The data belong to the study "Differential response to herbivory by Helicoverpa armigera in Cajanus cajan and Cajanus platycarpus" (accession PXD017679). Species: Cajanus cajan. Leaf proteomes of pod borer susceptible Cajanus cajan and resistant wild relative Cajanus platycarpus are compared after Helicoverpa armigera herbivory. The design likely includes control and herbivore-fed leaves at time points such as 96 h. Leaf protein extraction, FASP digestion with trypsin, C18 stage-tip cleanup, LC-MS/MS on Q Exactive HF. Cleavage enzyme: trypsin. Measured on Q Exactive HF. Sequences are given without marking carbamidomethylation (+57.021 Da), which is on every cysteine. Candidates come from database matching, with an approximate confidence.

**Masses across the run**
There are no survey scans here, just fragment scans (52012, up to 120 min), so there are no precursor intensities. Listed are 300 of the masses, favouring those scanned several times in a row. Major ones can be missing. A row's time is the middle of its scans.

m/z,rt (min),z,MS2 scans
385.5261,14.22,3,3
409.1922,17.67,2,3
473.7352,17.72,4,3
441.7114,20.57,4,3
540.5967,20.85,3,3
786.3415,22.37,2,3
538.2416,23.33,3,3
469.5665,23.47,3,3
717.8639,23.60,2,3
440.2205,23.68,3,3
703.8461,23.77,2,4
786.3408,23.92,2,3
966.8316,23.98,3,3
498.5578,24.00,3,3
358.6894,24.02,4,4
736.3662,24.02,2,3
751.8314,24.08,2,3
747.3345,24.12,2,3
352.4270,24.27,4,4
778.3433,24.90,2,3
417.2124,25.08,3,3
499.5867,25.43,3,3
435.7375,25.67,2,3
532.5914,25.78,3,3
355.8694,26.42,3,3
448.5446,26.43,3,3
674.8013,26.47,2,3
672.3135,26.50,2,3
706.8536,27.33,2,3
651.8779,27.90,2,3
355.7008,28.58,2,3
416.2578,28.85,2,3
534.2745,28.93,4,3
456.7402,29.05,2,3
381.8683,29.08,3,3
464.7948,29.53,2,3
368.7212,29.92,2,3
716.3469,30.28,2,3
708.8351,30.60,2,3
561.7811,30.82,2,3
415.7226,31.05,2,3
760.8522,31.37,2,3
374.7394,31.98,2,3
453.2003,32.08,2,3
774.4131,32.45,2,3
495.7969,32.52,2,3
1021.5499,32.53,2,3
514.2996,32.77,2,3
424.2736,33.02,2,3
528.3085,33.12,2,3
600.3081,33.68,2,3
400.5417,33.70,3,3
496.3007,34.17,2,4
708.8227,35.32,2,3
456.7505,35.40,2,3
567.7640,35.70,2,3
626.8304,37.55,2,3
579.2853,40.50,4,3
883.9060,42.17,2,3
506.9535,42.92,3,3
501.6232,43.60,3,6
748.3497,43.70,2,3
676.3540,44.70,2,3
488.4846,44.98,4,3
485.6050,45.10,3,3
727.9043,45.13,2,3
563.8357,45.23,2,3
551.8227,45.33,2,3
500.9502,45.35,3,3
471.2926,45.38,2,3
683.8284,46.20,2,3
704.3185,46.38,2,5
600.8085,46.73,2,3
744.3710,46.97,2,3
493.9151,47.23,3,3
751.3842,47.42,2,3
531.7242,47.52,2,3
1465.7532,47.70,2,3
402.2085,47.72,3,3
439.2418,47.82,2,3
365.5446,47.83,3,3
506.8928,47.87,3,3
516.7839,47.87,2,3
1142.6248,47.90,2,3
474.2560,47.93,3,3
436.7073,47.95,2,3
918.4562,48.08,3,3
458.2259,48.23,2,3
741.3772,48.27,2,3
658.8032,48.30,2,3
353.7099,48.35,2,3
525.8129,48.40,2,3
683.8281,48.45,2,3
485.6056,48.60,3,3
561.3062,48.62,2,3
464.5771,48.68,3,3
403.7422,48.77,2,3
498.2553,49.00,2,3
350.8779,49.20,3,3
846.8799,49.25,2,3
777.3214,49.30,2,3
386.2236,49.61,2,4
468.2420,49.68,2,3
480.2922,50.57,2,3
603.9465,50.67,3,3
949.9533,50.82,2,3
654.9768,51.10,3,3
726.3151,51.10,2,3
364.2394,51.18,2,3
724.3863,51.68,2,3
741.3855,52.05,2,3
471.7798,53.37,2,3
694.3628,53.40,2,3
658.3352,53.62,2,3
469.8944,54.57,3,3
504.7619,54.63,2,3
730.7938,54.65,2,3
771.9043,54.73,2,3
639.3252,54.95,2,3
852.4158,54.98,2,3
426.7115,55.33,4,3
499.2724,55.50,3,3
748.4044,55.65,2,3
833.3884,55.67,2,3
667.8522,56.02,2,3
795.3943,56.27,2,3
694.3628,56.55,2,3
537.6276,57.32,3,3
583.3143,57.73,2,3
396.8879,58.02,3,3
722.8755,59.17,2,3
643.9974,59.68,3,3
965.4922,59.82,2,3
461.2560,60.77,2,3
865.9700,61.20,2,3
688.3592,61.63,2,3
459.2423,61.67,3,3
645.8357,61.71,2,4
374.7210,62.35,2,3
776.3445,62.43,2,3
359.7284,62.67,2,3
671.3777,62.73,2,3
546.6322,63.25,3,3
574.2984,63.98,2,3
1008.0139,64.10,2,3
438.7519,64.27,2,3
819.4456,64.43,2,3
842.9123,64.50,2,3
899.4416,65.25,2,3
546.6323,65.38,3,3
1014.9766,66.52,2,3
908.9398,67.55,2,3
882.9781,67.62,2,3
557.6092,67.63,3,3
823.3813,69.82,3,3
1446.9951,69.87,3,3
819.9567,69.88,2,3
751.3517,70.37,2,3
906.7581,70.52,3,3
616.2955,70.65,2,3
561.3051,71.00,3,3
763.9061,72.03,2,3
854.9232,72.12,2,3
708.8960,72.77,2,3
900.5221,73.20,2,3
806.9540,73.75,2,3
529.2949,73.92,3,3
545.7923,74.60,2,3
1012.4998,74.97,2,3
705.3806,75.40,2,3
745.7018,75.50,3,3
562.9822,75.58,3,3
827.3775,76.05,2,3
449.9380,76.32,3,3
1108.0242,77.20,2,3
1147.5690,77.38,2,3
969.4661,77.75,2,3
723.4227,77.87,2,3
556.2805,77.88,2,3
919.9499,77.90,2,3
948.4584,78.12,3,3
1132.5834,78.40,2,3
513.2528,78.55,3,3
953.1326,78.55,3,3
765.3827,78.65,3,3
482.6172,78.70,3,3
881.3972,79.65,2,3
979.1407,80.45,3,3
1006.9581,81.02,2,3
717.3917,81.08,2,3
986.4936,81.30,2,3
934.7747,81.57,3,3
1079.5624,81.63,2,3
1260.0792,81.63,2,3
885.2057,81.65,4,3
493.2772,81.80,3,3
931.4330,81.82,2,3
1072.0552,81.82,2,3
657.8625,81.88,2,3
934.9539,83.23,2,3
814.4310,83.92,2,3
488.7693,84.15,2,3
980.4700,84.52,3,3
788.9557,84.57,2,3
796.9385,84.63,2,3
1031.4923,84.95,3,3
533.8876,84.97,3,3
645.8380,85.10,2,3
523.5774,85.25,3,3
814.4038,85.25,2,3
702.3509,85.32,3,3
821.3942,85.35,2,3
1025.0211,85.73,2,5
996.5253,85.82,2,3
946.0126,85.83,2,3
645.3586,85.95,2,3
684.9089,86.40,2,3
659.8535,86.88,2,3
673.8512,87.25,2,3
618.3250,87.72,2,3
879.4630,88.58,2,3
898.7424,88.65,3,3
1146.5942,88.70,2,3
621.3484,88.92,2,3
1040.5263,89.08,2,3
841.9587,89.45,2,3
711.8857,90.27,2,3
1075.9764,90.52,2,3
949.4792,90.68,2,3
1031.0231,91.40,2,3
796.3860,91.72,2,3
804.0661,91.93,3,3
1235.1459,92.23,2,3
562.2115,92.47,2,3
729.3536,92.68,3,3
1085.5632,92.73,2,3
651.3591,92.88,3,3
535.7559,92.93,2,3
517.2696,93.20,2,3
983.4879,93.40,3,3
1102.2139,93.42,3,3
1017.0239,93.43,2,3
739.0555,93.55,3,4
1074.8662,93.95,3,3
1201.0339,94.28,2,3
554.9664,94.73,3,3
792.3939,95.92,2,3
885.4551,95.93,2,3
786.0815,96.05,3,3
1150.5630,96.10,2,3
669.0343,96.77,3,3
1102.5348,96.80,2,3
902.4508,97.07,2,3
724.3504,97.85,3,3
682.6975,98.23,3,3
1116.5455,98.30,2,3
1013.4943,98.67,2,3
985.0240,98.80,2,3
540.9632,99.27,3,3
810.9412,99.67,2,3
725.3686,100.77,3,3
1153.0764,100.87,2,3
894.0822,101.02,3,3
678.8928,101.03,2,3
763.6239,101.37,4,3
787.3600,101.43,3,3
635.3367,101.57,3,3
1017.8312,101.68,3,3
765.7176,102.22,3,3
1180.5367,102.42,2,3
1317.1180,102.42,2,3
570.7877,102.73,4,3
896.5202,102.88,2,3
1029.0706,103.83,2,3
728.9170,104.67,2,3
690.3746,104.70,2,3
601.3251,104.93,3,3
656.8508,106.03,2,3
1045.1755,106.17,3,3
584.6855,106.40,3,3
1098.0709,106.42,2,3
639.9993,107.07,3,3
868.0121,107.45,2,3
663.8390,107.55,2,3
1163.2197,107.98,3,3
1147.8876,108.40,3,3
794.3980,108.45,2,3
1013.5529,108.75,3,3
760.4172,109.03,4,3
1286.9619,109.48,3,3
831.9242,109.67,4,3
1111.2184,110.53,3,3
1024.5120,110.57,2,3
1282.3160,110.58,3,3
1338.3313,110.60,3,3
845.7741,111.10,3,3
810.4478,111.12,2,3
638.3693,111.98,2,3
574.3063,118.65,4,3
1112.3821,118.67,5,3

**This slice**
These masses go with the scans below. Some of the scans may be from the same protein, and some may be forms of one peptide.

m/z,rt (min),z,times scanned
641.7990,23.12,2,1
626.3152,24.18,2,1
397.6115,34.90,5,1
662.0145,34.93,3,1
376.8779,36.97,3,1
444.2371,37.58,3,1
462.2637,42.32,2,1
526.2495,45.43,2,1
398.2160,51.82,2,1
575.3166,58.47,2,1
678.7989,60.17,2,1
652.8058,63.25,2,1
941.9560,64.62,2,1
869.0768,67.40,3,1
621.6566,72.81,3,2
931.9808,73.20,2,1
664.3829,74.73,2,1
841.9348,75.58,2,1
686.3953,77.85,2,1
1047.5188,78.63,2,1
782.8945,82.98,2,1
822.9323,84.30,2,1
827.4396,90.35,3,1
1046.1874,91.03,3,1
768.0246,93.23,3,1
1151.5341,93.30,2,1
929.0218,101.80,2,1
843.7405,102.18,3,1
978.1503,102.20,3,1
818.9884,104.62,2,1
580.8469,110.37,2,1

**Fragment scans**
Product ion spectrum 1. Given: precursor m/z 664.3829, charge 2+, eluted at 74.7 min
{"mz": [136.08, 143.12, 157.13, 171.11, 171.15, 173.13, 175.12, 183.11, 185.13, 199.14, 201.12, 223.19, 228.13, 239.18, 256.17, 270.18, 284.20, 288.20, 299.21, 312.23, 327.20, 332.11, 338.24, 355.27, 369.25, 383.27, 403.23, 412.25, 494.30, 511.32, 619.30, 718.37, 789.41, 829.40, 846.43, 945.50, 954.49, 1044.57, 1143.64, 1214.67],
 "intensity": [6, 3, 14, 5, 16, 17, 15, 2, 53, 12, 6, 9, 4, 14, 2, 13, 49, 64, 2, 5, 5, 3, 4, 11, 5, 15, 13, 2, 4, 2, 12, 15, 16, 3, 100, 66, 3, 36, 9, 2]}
Annotation: y1 (175.12), y2 (288.20), y3 (403.23), y5 (619.30), y6 (718.37), y7 (789.41), y8 (846.43), y9 (945.50), y10 (1044.57), y11 (1143.64), y12 (1214.67), b2 (185.13), b3 (284.20), b4 (383.27), y8-NH3 (829.40), a2 (157.13), a4 (355.27), int. AV-CO (143.12), int. AV (171.11), int. VV-CO (171.15), int. VT-CO (173.13), int. VT-H2O (183.11), int. VV (199.14), int. VT (201.12), int. VGA (228.13), int. VVG (256.17), int. AVV (270.18), int. VVGA (327.20), int. TDD (332.11), int. AVVV (369.25)
Best hit: IAVVVGAVTDDIR - 0.99
Protein: 60S ribosomal protein L18-2 (KK1_006975, A0A151U4Q2)

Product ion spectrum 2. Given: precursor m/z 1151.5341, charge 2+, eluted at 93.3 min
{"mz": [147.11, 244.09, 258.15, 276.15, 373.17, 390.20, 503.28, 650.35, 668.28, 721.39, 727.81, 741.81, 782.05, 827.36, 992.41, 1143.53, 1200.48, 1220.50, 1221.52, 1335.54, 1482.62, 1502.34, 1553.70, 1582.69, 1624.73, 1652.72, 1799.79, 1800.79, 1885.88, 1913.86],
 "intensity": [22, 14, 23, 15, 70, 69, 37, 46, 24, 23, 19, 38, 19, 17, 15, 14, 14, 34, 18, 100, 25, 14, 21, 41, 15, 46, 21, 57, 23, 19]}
Annotation: y1 (147.11), y2 (276.15), y3 (390.20), y4 (503.28), y5 (650.35), y6 (721.39), b10 (992.41), b13 (1335.54), b13^2+ (668.28), b14 (1482.62), b14^2+ (741.81), b16 (1652.72), b17 (1799.79), y2-H2O (258.15), y3-NH3 (373.17), a16 (1624.73), int. NE (244.09)
Best hit: AGEEYGGGRDLN(deam)DFVAFINEK - 0.95
Protein: protein disulfide-isomerase (KK1_006895, A0A151U4K6)

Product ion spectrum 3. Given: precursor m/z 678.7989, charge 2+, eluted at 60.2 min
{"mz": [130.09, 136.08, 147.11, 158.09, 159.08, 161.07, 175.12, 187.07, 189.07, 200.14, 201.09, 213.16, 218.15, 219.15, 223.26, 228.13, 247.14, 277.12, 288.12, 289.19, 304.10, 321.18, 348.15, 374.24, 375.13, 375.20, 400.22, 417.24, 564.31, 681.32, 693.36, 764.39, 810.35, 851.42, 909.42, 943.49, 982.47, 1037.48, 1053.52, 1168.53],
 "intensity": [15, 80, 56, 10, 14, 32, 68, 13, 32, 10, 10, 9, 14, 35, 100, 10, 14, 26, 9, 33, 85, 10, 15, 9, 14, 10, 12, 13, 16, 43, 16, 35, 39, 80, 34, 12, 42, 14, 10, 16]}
Annotation: y1 (147.11), y2 (218.15), y3 (289.19), y4 (417.24), y5 (564.31), y6 (693.36), y7 (764.39), y8 (851.42), y9 (982.47), y11 (1168.53), b2 (189.07), b3 (304.10), b4 (375.13), y1-NH3 (130.09), y2-H2O (200.14), y4-NH3 (400.22), a2 (161.07), int. SA (159.08), int. DA (187.07), int. AE (201.09), int. EF (277.12), int. SAE (288.12), int. AEF (348.15)
Best hit: GMDAMSAEFQAAK - 0.99
Protein: Thiamine biosynthesis protein thiC (KK1_015591, A0A151SZB3)

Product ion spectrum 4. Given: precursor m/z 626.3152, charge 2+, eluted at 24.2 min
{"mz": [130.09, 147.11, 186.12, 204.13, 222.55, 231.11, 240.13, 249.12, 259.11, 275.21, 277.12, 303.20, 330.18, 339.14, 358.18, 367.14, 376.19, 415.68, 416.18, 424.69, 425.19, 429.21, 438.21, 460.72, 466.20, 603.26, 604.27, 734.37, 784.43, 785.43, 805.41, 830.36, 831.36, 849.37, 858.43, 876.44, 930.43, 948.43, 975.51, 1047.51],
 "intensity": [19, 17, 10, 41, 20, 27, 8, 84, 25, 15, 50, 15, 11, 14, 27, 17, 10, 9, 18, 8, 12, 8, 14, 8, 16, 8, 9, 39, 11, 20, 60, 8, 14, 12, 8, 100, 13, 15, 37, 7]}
Annotation: y1 (147.11), y2 (275.21), y6 (734.37), y7 (805.41), y8 (876.44), y9 (975.51), b2 (277.12), b3 (376.19), y1-NH3 (130.09), y8-H2O (858.43), b2-H2O (259.11), b3-H2O (358.18), b4-H2O (429.21), b8-NH3 (831.36), a2 (249.12)
Best hit: EFVAASNEEKK - 0.99
Protein: protein disulfide-isomerase (KK1_006895, A0A151U4K6)

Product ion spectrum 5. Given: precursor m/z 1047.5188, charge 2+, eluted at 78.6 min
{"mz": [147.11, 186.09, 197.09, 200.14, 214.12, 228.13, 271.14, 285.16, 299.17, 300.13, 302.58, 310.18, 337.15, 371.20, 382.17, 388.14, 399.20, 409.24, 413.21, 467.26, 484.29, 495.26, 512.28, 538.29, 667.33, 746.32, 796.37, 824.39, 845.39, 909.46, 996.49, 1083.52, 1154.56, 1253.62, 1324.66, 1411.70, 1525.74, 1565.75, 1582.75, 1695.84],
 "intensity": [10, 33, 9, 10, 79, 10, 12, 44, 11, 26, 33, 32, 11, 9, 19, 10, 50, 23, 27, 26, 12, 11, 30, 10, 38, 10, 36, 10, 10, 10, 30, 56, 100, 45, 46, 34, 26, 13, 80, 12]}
Annotation: y1 (147.11), y2 (310.18), y3 (409.24), y4 (538.29), y5 (667.33), y6 (796.37), y7 (909.46), y8 (996.49), y9 (1083.52), y10 (1154.56), y11 (1253.62), y12 (1324.66), y13 (1411.70), y14 (1525.74), y15 (1582.75), y16 (1695.84), b2 (214.12), b3 (285.16), b4 (399.20), b5 (512.28), y15-NH3 (1565.75), b2-NH3 (197.09), b4-NH3 (382.17), b5-NH3 (495.26), b9-NH3 (824.39), a4 (371.20), a5 (484.29), int. NA (186.09), int. NI-CO (200.14), int. NI (228.13), int. ANI (299.17), int. NAN (300.13), int. EEE (388.14), int. NANI (413.21)
Best hit: VNANIGNSAVASSIEEEVYK - 0.99
Protein: Thiamine biosynthesis protein thiC (KK1_015591, A0A151SZB3)

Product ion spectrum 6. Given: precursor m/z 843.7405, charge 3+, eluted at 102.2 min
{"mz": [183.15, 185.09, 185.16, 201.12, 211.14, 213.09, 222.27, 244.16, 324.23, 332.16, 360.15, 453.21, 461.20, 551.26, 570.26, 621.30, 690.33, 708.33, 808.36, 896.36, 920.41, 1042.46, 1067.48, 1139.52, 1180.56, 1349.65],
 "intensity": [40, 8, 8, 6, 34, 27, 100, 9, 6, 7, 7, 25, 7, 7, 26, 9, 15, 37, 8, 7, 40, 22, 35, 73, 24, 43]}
Annotation: y2 (244.16), y4 (551.26), y6 (808.36), y8 (1042.46), y9 (1139.52), y9^2+ (570.26), y11 (1349.65), b4 (453.21), b6 (621.30), b7 (708.33), b9 (920.41), b10 (1067.48), b11 (1180.56), b7-H2O (690.33), int. LP-CO (183.15), int. SP (185.09), int. TV (201.12), int. LP (211.14), int. DP (213.09), int. LPL (324.23), int. PSF (332.16), int. PDF (360.15), int. PSFE (461.20)
Best hit: HTVDPASPDFLPLPSFEQCFPK - 0.99
Protein: Thiamine biosynthesis protein thiC (KK1_015591, A0A151SZB3)

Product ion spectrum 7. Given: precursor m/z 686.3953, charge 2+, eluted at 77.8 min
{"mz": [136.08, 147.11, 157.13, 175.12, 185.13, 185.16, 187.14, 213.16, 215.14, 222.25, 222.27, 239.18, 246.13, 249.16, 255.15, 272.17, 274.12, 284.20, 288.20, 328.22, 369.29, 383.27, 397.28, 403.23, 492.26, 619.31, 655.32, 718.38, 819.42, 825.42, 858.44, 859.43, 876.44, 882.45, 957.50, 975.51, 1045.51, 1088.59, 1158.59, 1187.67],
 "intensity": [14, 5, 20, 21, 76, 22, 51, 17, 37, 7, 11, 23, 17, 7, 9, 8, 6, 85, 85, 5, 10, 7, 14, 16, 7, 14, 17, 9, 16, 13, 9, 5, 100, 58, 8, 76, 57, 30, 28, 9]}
Annotation: y1 (175.12), y2 (288.20), y3 (403.23), y5 (619.31), y6 (718.38), y7 (819.42), y8 (876.44), y9 (975.51), y10 (1088.59), y11 (1187.67), b2 (185.13), b3 (284.20), b4 (397.28), y8-H2O (858.44), y9-H2O (957.50), a2 (157.13), a4 (369.29), int. VI-CO (185.16), int. VI (213.16), int. AVIV (383.27)
Best hit: IAVIVGTVTDDIR - 0.99
Protein: a variant or close relative of 60S ribosomal protein L18-2 (KK1_006975, A0A151U4Q2)
Probable second peptide in the scan: TLLYGGIYGYPR, charge 2, m/z 686.87; its peaks: b2 (215.14), y2 (272.17), b3 (328.22), y4 (492.26), y5 (655.32), y7 (825.42), y8 (882.45), y9 (1045.51), y10 (1158.59)

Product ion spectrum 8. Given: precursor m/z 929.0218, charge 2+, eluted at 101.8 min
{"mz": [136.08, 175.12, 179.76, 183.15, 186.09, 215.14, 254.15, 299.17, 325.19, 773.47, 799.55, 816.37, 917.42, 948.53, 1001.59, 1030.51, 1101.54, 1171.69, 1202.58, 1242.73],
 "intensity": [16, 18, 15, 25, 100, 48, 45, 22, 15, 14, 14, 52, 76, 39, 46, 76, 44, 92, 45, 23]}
Annotation: y7 (773.47), y9 (1001.59), y11 (1171.69), y12 (1242.73), b2 (186.09), b3 (299.17)
Best hit: GQLTSQAGIVESLDVLVK - 0.90
Protein: protein disulfide-isomerase (KK1_006895, A0A151U4K6)

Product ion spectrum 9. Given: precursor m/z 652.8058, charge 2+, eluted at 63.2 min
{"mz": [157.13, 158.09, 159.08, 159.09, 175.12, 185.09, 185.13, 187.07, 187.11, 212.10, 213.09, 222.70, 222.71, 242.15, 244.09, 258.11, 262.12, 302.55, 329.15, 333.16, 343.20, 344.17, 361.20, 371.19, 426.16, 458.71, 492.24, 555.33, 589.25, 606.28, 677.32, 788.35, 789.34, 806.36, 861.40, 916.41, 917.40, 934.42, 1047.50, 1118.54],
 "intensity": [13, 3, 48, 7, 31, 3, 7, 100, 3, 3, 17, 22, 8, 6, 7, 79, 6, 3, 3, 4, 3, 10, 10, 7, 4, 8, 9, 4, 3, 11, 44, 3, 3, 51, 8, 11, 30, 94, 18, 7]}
Annotation: y1 (175.12), y2 (361.20), y3 (492.24), y4 (606.28), y5 (677.32), y6 (806.36), y7 (934.42), y8 (1047.50), y9 (1118.54), b2 (187.07), b3 (258.11), b4 (371.19), y1-NH3 (158.09), y2-NH3 (344.17), y4-NH3 (589.25), y6-H2O (788.35), y6-NH3 (789.34), y7-H2O (916.41), y7-NH3 (917.40), y7-H2O^2+ (458.71), a2 (159.08), a4 (343.20), int. AI-CO (157.13), int. AI (185.13), int. IQ (242.15), int. QEA (329.15), W immonium (159.09)
Best hit: DAAIQEANMWR - 0.99
Protein: PH domain-containing protein (KK1_044024, A0A151QX78)

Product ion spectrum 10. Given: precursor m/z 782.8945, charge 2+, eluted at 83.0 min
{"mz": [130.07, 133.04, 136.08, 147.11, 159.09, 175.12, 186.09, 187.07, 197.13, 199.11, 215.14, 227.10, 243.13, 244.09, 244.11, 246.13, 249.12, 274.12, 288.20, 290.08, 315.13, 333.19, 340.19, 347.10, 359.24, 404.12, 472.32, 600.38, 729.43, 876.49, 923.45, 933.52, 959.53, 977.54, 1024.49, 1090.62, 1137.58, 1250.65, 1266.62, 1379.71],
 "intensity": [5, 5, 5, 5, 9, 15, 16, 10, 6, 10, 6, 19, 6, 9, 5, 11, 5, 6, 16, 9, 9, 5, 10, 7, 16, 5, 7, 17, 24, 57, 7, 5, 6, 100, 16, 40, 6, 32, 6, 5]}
Annotation: y1 (175.12), y2 (288.20), y3 (359.24), y4 (472.32), y5 (600.38), y6 (729.43), y7 (876.49), y8 (977.54), y9 (1090.62), y10 (1250.65), y11 (1379.71), b3 (186.09), b4 (315.13), y8-H2O (959.53), int. GE (187.07), int. LT-H2O (197.13), int. LT (215.14), int. GGE (244.09), int. CL-CO (246.13), int. TF (249.12), int. CL (274.12), int. EC (290.08), int. GEC (347.10), int. GGEC (404.12), C(cam) immonium (133.04)
Best hit: AGGECLTFEQLALR - 0.99
Protein: 60S ribosomal protein L18-2 (KK1_006975, A0A151U4Q2)

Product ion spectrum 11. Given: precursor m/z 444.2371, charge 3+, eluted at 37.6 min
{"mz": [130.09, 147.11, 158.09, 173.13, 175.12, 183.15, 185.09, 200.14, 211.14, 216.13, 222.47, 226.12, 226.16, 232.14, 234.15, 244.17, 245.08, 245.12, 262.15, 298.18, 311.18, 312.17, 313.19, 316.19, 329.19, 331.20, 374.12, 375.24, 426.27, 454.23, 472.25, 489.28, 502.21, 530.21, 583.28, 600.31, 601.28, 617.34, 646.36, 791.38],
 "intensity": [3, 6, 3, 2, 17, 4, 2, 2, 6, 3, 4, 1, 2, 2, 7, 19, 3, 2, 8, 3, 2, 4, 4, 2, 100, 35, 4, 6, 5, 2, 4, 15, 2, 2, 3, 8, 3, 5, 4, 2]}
Annotation: y1 (175.12), y2 (262.15), y3 (375.24), y4 (489.28), y5 (617.34), b5 (601.28), y1-NH3 (158.09), y2-NH3 (245.12), y4-NH3 (472.25), y5-NH3 (600.31), b2-NH3 (211.14), b4-H2O (454.23), int. DEE (374.12), int. KDEE (502.21)
Best hit: VKDEELQNLSR - 0.99
Protein: PH domain-containing protein (KK1_044024, A0A151QX78)

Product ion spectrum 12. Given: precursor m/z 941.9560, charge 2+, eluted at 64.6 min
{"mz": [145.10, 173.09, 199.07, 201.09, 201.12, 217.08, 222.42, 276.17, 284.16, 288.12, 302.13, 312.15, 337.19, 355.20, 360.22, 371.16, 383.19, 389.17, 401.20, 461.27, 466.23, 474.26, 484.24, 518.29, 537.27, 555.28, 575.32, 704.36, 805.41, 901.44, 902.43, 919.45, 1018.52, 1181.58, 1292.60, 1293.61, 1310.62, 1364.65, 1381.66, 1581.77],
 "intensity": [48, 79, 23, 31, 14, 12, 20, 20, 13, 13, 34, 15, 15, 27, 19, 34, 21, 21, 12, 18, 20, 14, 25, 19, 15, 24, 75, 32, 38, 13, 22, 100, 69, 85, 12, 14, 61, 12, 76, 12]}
Annotation: y3 (360.22), y4 (461.27), y5 (518.29), y6 (575.32), y7 (704.36), y8 (805.41), y9 (919.45), y10 (1018.52), y11 (1181.58), y12 (1310.62), y13 (1381.66), y15 (1581.77), b2 (173.09), b3 (302.13), b4 (389.17), y9-H2O (901.44), y9-NH3 (902.43), y12-H2O (1292.60), b4-H2O (371.16), b5-H2O (484.24), b6-H2O (555.28), a2 (145.10), int. ES-H2O (199.07), int. AE (201.09), int. SL (201.12), int. ES (217.08), int. AES (288.12), int. AESL (401.20), y12-H2O 13C (1293.61)
Best hit: TAESLAEYVNTEGGTNVK - 0.99
Protein: protein disulfide-isomerase (KK1_006895, A0A151U4K6)

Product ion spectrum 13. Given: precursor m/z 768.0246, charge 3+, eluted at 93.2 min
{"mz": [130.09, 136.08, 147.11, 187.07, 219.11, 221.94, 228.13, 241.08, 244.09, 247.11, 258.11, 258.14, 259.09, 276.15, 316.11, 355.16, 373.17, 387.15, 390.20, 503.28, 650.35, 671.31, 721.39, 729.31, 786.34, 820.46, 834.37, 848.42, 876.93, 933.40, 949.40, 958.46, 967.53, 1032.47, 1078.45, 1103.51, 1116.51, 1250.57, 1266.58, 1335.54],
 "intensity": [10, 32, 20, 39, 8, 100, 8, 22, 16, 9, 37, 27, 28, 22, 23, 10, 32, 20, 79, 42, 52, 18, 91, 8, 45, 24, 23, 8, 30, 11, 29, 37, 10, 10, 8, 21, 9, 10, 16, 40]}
The same neutral mass as scan 2, at another charge and at about the same time. Recurring here: that scan's b13, y1, y2, y3, y4, y5 and y6.
Annotation: y1 (147.11), y2 (276.15), y3 (390.20), y4 (503.28), y5 (650.35), y6 (721.39), y7 (820.46), y8 (967.53), y15^2+ (848.42), y16^2+ (876.93), y17^2+ (958.46), b3 (258.11), b4 (387.15), b13 (1335.54), y1-NH3 (130.09), y2-H2O (258.14), y3-NH3 (373.17), int. GE (187.07), int. AF (219.11), int. IN (228.13), int. EE-H2O (241.08), int. NE (244.09), int. EE (259.09), int. GEE (316.11), Y immonium (136.08)
Best hit: AGEEYGGGRDLN(deam)DFVAFINEK - 0.90
Protein: protein disulfide-isomerase (KK1_006895, A0A151U4K6)

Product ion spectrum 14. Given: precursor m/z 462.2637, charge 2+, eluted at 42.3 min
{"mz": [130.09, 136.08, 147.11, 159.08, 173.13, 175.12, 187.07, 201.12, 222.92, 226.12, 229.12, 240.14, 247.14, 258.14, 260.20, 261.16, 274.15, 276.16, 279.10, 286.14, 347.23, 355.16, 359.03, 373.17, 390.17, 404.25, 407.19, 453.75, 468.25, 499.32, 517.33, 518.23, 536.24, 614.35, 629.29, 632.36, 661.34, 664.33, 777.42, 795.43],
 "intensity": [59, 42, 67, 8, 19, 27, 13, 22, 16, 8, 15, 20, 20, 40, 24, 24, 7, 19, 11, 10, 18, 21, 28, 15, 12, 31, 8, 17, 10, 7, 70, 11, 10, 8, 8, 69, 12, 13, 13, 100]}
Annotation: y1 (147.11), y2 (260.20), y3 (347.23), y4 (404.25), y5 (517.33), y6 (632.36), y7 (795.43), b3 (407.19), b6 (664.33), b7 (777.42), y1-NH3 (130.09), y5-H2O (499.32), y6-H2O (614.35), b2-H2O (274.15), b3-NH3 (390.17), prec-NH3^2+ (453.75), int. SL-CO (173.13), int. SL (201.12), int. DL (229.12), int. LGS-H2O (240.14), int. LGS (258.14), int. YD (279.10), int. DLG (286.14), int. DLGS (373.17), Y immonium (136.08)
Best hit: KYDLGSLK - 0.99
Protein: 4-coumarate--CoA ligase-like 9 (KK1_008736, A0A151TR97)

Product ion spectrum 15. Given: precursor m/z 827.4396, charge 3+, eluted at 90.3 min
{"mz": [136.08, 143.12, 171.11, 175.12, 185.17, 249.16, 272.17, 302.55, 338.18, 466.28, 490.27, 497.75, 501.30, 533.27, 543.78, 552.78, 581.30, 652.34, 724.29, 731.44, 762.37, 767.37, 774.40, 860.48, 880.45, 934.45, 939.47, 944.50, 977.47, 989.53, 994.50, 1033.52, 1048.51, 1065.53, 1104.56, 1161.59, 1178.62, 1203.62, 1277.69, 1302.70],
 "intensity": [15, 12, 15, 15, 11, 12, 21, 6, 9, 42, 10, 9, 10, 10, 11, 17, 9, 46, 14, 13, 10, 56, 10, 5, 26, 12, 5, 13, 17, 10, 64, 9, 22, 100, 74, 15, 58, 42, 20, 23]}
Annotation: y1 (175.12), y2 (338.18), y3 (466.28), y4 (581.30), y5 (652.34), y6 (767.37), y7 (880.45), y8 (994.50), y8^2+ (497.75), y9 (1065.53), y9^2+ (533.27), y10 (1178.62), y11 (1277.69), b2 (171.11), b5 (490.27), b7 (731.44), b8 (860.48), b9 (989.53), b10 (1104.56), b10^2+ (552.78), b11 (1203.62), b12 (1302.70), y8-NH3 (977.47), y9-NH3 (1048.51), y10-NH3 (1161.59), b10-H2O^2+ (543.78), a2 (143.12), Y immonium (136.08)
Best hit: VATAFKLEEDVVIANLDADKYR - 0.99
Protein: protein disulfide-isomerase (KK1_006895, A0A151U4K6)

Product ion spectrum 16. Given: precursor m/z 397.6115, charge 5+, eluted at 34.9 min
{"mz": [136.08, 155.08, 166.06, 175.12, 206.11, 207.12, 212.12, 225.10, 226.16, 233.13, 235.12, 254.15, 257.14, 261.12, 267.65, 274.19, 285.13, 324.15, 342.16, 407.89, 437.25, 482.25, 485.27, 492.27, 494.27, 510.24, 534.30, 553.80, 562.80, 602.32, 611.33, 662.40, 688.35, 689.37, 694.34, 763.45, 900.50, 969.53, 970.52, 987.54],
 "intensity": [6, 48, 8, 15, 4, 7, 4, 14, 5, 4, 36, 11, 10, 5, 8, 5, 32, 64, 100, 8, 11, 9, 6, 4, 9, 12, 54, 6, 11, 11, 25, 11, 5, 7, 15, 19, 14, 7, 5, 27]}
Annotation: y1 (175.12), y2 (274.19), y3 (437.25), y4 (534.30), y4^2+ (267.65), y5 (662.40), y6 (763.45), y7 (900.50), y8 (987.54), y8^2+ (494.27), y9^2+ (562.80), y10^2+ (611.33), y10^3+ (407.89), y12^2+ (689.37), y13^3+ (492.27), b2 (285.13), b3 (342.16), b5 (510.24), y8-H2O (969.53), y8-NH3 (970.52), y8-H2O^2+ (485.27), y9-H2O^2+ (553.80), y10-H2O^2+ (602.32), b3-H2O (324.15), a2 (257.14), a5 (482.25), int. GP (155.08), int. PH-CO (207.12), int. HS (225.10), int. KP (226.16), int. PY-CO (233.13), int. PH (235.12), int. PGV (254.15), int. PY (261.12), int. PHSHTK (688.35), Y immonium (136.08)
Best hit: HFGPAPGVPHSHTKPYVR - 0.99
Protein: 60S ribosomal protein L18-2 (KK1_006975, A0A151U4Q2)

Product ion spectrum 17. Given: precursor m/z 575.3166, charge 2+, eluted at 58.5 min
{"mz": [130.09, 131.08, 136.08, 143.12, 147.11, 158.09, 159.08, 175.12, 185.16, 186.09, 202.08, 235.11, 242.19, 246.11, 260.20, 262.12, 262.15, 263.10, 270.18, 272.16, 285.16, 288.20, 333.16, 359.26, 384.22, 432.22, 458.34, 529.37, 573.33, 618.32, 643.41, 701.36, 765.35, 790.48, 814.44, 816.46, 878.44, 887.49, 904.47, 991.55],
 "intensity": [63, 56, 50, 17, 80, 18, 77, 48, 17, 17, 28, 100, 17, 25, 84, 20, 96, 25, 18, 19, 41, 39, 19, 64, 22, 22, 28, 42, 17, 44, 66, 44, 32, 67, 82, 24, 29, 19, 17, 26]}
Annotation: y1 (147.11), y2 (260.20), y3 (359.26), y4 (458.34), y5 (529.37), y6 (643.41), y7 (790.48), b2 (159.08), b3 (246.11), y1-NH3 (130.09), y2-H2O (242.19), y8-NH3 (887.49), a2 (131.08), int. NA-CO (158.09), int. NA (186.09), int. SN (202.08), int. NF (262.12), int. AVV (270.18), int. NAV (285.16), int. FNA (333.16), int. NAVV (384.22), int. FNAV (432.22)
Best hit: TGSNFNAVVLK - 0.99
Protein: 60S ribosomal protein L18-2 (KK1_006975, A0A151U4Q2)

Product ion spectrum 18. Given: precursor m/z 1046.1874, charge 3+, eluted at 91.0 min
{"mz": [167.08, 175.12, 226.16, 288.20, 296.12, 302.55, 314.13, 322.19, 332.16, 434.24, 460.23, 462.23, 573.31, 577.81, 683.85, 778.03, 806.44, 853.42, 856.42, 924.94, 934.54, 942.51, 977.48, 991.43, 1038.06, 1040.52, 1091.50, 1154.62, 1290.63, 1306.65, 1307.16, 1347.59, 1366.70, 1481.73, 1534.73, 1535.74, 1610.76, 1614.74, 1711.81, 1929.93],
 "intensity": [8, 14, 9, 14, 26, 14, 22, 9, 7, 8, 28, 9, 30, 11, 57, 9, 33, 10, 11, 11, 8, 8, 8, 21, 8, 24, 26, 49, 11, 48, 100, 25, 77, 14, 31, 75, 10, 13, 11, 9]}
Annotation: no ion series assigned
Best hit: no peptide assigned

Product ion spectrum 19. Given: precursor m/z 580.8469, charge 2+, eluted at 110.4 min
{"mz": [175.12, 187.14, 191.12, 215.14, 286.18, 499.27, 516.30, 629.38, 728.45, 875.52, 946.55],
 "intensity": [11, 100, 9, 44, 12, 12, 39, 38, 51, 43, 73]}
Annotation: y1 (175.12), y4 (516.30), y5 (629.38), y6 (728.45), y7 (875.52), y8 (946.55), b2 (215.14), b3 (286.18), y4-NH3 (499.27), a2 (187.14)
Best hit: TLAFVLPMLR - 0.99
Protein: RNA helicase (KK1_025426, A0A151SCY8)

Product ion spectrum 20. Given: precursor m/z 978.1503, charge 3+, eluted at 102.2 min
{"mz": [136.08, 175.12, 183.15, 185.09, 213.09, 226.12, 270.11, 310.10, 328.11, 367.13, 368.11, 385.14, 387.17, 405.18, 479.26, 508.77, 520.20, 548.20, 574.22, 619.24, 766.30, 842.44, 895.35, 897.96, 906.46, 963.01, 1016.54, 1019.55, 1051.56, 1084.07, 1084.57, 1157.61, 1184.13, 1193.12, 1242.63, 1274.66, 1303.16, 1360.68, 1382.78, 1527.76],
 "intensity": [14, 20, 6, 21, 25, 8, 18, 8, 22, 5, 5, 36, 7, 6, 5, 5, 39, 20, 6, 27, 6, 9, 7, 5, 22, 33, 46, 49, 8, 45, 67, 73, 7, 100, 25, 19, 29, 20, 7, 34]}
Annotation: no ion series assigned
Best hit: not identified

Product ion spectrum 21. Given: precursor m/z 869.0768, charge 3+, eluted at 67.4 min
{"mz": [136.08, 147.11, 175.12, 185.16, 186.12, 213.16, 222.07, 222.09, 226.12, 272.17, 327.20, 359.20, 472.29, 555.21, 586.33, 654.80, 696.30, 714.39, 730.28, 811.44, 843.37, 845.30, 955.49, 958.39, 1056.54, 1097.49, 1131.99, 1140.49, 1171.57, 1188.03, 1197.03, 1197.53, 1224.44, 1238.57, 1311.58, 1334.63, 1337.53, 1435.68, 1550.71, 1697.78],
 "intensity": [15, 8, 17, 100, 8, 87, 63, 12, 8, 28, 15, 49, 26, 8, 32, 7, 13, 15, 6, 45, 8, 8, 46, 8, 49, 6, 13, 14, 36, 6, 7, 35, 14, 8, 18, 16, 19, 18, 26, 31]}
Annotation: y1 (175.12), y2 (272.17), y3 (359.20), y4 (472.29), y5 (586.33), y6 (714.39), y7 (811.44), y9 (955.49), y10 (1056.54), y11 (1171.57), y12 (1334.63), y13 (1435.68), y14 (1550.71), y15 (1697.78), y21^2+ (1140.49), y22^2+ (1197.03), b2 (213.16), y21-NH3^2+ (1131.99), y22-H2O^2+ (1188.03), a2 (185.16), int. PQ (226.12), Y immonium (136.08)
Best hit: VLLSGDEGHFDTYDTSGPQNISPR - 0.99
Protein: Thiamine biosynthesis protein thiC (KK1_015591, A0A151SZB3)

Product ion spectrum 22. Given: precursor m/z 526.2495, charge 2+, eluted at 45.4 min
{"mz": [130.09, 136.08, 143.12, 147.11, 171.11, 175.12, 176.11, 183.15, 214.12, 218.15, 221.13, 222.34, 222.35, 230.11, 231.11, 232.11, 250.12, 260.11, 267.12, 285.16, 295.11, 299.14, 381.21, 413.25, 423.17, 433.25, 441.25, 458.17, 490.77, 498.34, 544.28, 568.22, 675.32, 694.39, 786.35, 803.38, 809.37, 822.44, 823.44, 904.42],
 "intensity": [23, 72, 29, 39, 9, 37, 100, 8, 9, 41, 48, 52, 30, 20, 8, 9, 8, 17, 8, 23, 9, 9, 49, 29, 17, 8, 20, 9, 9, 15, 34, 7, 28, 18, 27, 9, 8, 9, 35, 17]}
Annotation: y1 (147.11), y2 (218.15), y3 (381.21), y4 (544.28), y5 (675.32), y6 (803.38), y7 (904.42), y1-NH3 (130.09), y6-NH3 (786.35), b2-H2O (231.11), a2 (221.13), int. TQ (230.11), int. QM-CO (232.11), int. QM (260.11), int. MY-CO (267.12), int. MY (295.11), int. QMY (423.17), int. MYY (458.17), Y immonium (136.08)
Best hit: FTQMYYAK - 0.99
Protein: Thiamine biosynthesis protein thiC (KK1_015591, A0A151SZB3)

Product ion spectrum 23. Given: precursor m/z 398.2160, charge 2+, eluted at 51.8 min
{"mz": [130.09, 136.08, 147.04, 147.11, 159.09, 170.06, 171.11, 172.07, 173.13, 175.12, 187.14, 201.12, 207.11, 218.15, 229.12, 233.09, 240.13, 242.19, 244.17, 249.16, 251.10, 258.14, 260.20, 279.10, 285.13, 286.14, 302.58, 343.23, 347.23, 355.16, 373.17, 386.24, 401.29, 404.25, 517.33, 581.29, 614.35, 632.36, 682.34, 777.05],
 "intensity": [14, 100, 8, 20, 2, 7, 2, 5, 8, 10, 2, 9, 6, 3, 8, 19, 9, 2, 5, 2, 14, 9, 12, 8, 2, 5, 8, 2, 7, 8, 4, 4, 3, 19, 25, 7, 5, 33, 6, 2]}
Compared with scan 14, this peptide measures about 128.10 Da lighter. Recurring here: that scan's y1, y2, y3, y4, y5 and y6. Shifted by that mass: that scan's b3 to 279.10 (b2 here).
Annotation: y1 (147.11), y2 (260.20), y3 (347.23), y4 (404.25), y5 (517.33), y6 (632.36), b2 (279.10), y1-NH3 (130.09), y2-H2O (242.19), y4-H2O (386.24), y6-H2O (614.35), a2 (251.10), int. LG (171.11), int. SL-CO (173.13), int. SL (201.12), int. DL (229.12), int. LGS-H2O (240.13), int. LGS (258.14), int. DLG (286.14), int. DLGS (373.17), Y immonium (136.08)
Best hit: YDLGSLK - 0.99
Protein: 4-coumarate--CoA ligase-like 9 (KK1_008736, A0A151TR97)

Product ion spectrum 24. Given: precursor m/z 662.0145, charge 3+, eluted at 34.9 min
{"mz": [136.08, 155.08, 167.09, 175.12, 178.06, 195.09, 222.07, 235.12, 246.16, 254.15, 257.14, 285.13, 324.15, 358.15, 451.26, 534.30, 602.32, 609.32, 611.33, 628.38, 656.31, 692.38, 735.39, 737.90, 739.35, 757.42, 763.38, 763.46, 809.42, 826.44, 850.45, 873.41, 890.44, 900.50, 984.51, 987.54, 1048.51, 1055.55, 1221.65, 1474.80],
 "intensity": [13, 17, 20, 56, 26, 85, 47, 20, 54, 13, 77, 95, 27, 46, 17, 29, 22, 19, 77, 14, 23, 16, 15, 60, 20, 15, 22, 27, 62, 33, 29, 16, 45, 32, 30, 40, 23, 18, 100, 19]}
Same neutral mass as scan 16, in a different charge state and at about the same time. The peaks in common include scan 16's b2, y1, y4, y7, y8 and y10^2+.
Annotation: y1 (175.12), y4 (534.30), y7 (900.50), y8 (987.54), y10 (1221.65), y10^2+ (611.33), y13 (1474.80), y13^2+ (737.90), y16^2+ (850.45), b2 (285.13), y10-H2O^2+ (602.32), b3-H2O (324.15), a2 (257.14), int. GP (155.08), int. PH (235.12), int. PGV (254.15), Y immonium (136.08)
Best hit: HFGPAPGVPHSHTKPYVR - 0.90
Protein: 60S ribosomal protein L18-2 (KK1_006975, A0A151U4Q2)

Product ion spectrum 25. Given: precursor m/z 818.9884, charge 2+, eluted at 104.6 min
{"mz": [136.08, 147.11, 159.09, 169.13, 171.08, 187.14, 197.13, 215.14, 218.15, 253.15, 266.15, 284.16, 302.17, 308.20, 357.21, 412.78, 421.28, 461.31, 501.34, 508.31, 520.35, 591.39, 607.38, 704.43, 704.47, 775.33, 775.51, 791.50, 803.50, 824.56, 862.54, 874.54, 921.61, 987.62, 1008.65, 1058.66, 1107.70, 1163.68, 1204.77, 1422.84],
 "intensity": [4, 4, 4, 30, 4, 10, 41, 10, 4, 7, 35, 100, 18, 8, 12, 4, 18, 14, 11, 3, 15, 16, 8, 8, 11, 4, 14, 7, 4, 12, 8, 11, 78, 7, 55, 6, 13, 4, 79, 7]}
Annotation: y1 (147.11), y2 (218.15), y5 (501.34), y8 (824.56), y8^2+ (412.78), y9 (921.61), y9^2+ (461.31), y10 (1008.65), y11 (1107.70), y12 (1204.77), y14 (1422.84), b2 (215.14), b3 (302.17), b2-H2O (197.13), b3-H2O (284.16), a2 (187.14), int. PPL (308.20), int. PPLI (421.28), int. PPLIV (520.35)
Best hit: ITSMPVSPPLIVALAK - 0.99
Protein: 4-coumarate--CoA ligase-like 9 (KK1_008736, A0A151TR97)

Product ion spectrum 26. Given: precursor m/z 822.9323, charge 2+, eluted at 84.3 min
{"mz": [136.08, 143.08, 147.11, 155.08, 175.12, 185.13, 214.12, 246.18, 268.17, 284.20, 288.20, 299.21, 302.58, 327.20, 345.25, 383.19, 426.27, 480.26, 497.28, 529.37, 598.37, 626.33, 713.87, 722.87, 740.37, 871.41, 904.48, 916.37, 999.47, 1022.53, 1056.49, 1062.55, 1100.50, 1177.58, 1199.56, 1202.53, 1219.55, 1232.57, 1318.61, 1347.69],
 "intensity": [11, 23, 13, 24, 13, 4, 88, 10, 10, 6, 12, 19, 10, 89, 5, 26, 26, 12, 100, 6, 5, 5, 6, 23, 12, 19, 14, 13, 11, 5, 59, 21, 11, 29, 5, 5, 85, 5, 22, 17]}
Annotation: y1 (147.11), y2 (246.18), y3 (345.25), y5 (529.37), y8 (904.48), y10 (1062.55), y11 (1177.58), y13 (1347.69), y14^2+ (722.87), y14-H2O^2+ (713.87)
Best hit: LSPGLDGTMEDLAVVK - 0.98
Protein: galactinol--sucrose galactosyltransferase (KK1_030786, A0A151RYG1)

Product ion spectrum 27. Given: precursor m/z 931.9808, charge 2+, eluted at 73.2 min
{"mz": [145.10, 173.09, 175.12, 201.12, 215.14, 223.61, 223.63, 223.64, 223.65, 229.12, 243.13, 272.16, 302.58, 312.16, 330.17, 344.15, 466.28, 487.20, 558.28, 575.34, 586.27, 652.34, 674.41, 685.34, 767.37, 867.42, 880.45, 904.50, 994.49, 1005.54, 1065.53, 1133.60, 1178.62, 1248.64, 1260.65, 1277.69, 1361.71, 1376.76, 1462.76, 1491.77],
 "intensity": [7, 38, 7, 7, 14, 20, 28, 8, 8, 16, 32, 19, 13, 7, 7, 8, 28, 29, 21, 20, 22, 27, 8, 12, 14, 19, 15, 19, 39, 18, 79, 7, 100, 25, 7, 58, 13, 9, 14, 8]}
Against scan 15, the neutral mass is about 617.35 Da lighter. Shared peaks include that scan's y3, y5, y6, y7, y8, y9, y10 and y11. Shifted by that mass: that scan's b8 to 243.13 (b2 here), b10 to 487.20 (b4 here), b11 to 586.27 (b5 here), b12 to 685.34 (b6 here).
Annotation: y1 (175.12), y3 (466.28), y5 (652.34), y6 (767.37), y7 (880.45), y8 (994.49), y9 (1065.53), y10 (1178.62), y11 (1277.69), y12 (1376.76), y13 (1491.77), b2 (243.13), b4 (487.20), b5 (586.27), b6 (685.34), y11-NH3 (1260.65), a2 (215.14), a5 (558.28), int. LD-CO (201.12), int. LD (229.12), int. EDV (344.15)
Best hit: LEEDVVIANLDADKYR - 0.99
Protein: protein disulfide-isomerase (KK1_006895, A0A151U4K6)

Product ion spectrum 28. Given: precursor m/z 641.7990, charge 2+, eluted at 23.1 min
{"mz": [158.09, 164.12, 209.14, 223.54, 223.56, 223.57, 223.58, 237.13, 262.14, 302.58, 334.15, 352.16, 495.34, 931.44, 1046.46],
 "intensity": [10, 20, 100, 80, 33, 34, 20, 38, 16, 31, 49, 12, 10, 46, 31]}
Annotation: y2 (262.14), y8 (931.44), y9 (1046.46), b2 (237.13), b3 (352.16), b3-H2O (334.15), a2 (209.14)
Best hit: HVDPTEENVDK - 0.90
Protein: PH domain-containing protein (KK1_044024, A0A151QX78)

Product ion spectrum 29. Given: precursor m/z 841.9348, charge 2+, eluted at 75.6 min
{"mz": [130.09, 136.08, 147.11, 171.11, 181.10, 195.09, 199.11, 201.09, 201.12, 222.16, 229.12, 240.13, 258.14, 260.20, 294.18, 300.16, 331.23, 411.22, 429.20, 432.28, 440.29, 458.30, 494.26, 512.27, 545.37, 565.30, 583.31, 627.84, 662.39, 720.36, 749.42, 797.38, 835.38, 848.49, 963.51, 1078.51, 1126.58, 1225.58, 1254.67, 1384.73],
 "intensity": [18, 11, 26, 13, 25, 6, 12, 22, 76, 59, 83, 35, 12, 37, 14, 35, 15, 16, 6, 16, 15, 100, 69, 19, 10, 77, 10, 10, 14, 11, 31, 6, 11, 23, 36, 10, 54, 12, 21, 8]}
Annotation: y1 (147.11), y2 (260.20), y4 (458.30), y6 (662.39), y7 (749.42), y8 (848.49), y9 (963.51), y10 (1126.58), y11 (1254.67), y11^2+ (627.84), b2 (229.12), b3 (300.16), b4 (429.20), b6 (720.36), b7 (835.38), b10 (1078.51), b11 (1225.58), y1-NH3 (130.09), y4-H2O (440.29), a2 (201.12), int. PT-CO (171.11), int. PT-H2O (181.10), int. PT (199.11), int. AE (201.09), int. EK-H2O (240.13), int. EK (258.14), Y immonium (136.08)
Best hit: DLAEKYDVSGFPTLK - 0.99
Protein: protein disulfide-isomerase (KK1_006895, A0A151U4K6)

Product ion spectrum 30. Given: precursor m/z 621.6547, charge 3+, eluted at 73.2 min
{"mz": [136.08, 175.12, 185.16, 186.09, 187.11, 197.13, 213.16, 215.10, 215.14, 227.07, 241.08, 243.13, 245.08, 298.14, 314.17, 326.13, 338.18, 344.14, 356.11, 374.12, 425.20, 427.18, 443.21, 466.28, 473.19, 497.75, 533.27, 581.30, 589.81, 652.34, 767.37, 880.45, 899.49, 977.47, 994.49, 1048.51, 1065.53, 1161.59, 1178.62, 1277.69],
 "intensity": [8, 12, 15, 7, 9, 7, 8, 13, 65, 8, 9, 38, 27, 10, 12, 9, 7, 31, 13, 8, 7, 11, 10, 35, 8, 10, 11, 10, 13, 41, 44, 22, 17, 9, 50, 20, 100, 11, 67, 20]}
Same neutral mass as scan 27, in a different charge state and at about the same time. Recurring here: scan 27's y3, y5, y6, y7, y8, y9, y10 and y11.
Annotation: y1 (175.12), y2 (338.18), y3 (466.28), y4 (581.30), y5 (652.34), y6 (767.37), y7 (880.45), y8 (994.49), y8^2+ (497.75), y9 (1065.53), y9^2+ (533.27), y10 (1178.62), y10^2+ (589.81), y11 (1277.69), b2 (243.13), y8-NH3 (977.47), y9-NH3 (1048.51), y10-NH3 (1161.59), a2 (215.14), int. VI-CO (185.16), int. AN (186.09), int. DV-CO (187.11), int. VI (213.16), int. DV (215.10), int. ED-H2O (227.07), int. ED (245.08), int. DVV (314.17), int. EDV-H2O (326.13), int. EDV (344.14), int. EED-H2O (356.11), int. EED (374.12), int. EDVV (443.21), int. EEDV (473.19), Y immonium (136.08)
Best hit: LEEDVVIANLDADKYR - 0.99
Protein: protein disulfide-isomerase (KK1_006895, A0A151U4K6)

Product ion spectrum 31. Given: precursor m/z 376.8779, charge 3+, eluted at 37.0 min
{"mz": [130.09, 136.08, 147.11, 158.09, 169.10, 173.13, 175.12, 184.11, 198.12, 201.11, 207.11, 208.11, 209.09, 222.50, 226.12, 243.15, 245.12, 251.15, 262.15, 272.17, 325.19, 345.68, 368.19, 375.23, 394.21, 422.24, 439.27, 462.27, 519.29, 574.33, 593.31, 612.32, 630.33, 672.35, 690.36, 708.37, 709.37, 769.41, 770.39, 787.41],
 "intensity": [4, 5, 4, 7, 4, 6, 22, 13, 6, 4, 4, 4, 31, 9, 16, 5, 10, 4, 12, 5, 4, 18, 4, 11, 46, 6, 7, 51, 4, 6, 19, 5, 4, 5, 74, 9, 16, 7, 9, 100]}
Annotation: y1 (175.12), y2 (262.15), y3 (375.23), y4 (462.27), y5 (593.31), y6 (690.36), y6^2+ (345.68), y7 (787.41), y7^2+ (394.21), b4 (439.27), y1-NH3 (158.09), y2-NH3 (245.12), y6-H2O (672.35), y7-H2O (769.41), y7-NH3 (770.39), b3-NH3 (325.19), b4-NH3 (422.24), b5-NH3 (519.29), int. NK (243.15)
Best hit: VNKPPMSLSR - 0.99
Protein: 60S ribosomal protein L18-2 (KK1_006975, A0A151U4Q2)

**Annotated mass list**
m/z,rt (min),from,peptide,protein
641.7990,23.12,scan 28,HVDPTEENVDK,PH domain-containing protein (A0A151QX78)
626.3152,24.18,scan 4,EFVAASNEEKK,protein disulfide-isomerase (A0A151U4K6)
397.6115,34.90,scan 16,HFGPAPGVPHSHTKPYVR,60S ribosomal protein L18-2 (A0A151U4Q2)
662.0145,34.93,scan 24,HFGPAPGVPHSHTKPYVR,60S ribosomal protein L18-2 (A0A151U4Q2)
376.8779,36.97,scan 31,VNKPPMSLSR,60S ribosomal protein L18-2 (A0A151U4Q2)
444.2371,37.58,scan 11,VKDEELQNLSR,PH domain-containing protein (A0A151QX78)
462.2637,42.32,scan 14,KYDLGSLK,4-coumarate--CoA ligase-like 9 (A0A151TR97)
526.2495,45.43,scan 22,FTQMYYAK,Thiamine biosynthesis protein thiC (A0A151SZB3)
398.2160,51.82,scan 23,YDLGSLK,4-coumarate--CoA ligase-like 9 (A0A151TR97)
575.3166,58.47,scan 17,TGSNFNAVVLK,60S ribosomal protein L18-2 (A0A151U4Q2)
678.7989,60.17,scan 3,GMDAMSAEFQAAK,Thiamine biosynthesis protein thiC (A0A151SZB3)
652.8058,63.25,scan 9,DAAIQEANMWR,PH domain-containing protein (A0A151QX78)
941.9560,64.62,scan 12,TAESLAEYVNTEGGTNVK,protein disulfide-isomerase (A0A151U4K6)
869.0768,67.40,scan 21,VLLSGDEGHFDTYDTSGPQNISPR,Thiamine biosynthesis protein thiC (A0A151SZB3)
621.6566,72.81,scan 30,LEEDVVIANLDADKYR,protein disulfide-isomerase (A0A151U4K6)
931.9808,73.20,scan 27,LEEDVVIANLDADKYR,protein disulfide-isomerase (A0A151U4K6)
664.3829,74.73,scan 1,IAVVVGAVTDDIR,60S ribosomal protein L18-2 (A0A151U4Q2)
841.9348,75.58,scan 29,DLAEKYDVSGFPTLK,protein disulfide-isomerase (A0A151U4K6)
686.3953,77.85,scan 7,IAVIVGTVTDDIR,a variant or close relative of 60S ribosomal protein L18-2 (A0A151U4Q2)
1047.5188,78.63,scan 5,VNANIGNSAVASSIEEEVYK,Thiamine biosynthesis protein thiC (A0A151SZB3)
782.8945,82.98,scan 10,AGGECLTFEQLALR,60S ribosomal protein L18-2 (A0A151U4Q2)
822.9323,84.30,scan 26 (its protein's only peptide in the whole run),LSPGLDGTMEDLAVVK,galactinol--sucrose galactosyltransferase (A0A151RYG1) (rests on one peptide)
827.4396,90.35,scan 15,VATAFKLEEDVVIANLDADKYR,protein disulfide-isomerase (A0A151U4K6)
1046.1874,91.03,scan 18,unknown,-
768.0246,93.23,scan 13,AGEEYGGGRDLN(deam)DFVAFINEK,protein disulfide-isomerase (A0A151U4K6)
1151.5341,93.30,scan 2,AGEEYGGGRDLN(deam)DFVAFINEK,protein disulfide-isomerase (A0A151U4K6)
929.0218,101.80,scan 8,GQLTSQAGIVESLDVLVK,protein disulfide-isomerase (A0A151U4K6)
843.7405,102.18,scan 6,HTVDPASPDFLPLPSFEQCFPK,Thiamine biosynthesis protein thiC (A0A151SZB3)
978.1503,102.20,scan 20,unknown,-
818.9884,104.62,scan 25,ITSMPVSPPLIVALAK,4-coumarate--CoA ligase-like 9 (A0A151TR97)
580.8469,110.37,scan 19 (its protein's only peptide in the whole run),TLAFVLPMLR,RNA helicase (A0A151SCY8) (rests on one peptide)

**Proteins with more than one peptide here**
- Scans 1, 7, 10, 16, 17, 24 and 31: 6 peptides of 60S ribosomal protein L18-2 (KK1_006975, A0A151U4Q2) or of its close relatives.
- Scans 2, 4, 8, 12, 13, 15, 27, 29 and 30: 7 peptides of protein disulfide-isomerase (KK1_006895, A0A151U4K6). These scans cover residues 121-138, 187-223, 231-251 and 260-288 of its 362 residues.
- Scans 3, 5, 6, 21 and 22: 5 peptides of Thiamine biosynthesis protein thiC (KK1_015591, A0A151SZB3). These scans cover residues 75-96, 120-143, 165-172, 227-246 and 607-619 of its 646 residues.
- Scans 9, 11 and 28: 3 peptides of PH domain-containing protein (KK1_044024, A0A151QX78). These scans cover residues 207-217, 301-311 and 396-406 of its 489 residues.
- Scans 14, 23 and 25: 3 peptides of 4-coumarate--CoA ligase-like 9 (KK1_008736, A0A151TR97). These scans cover residues 122-137 and 143-150 of its 186 residues.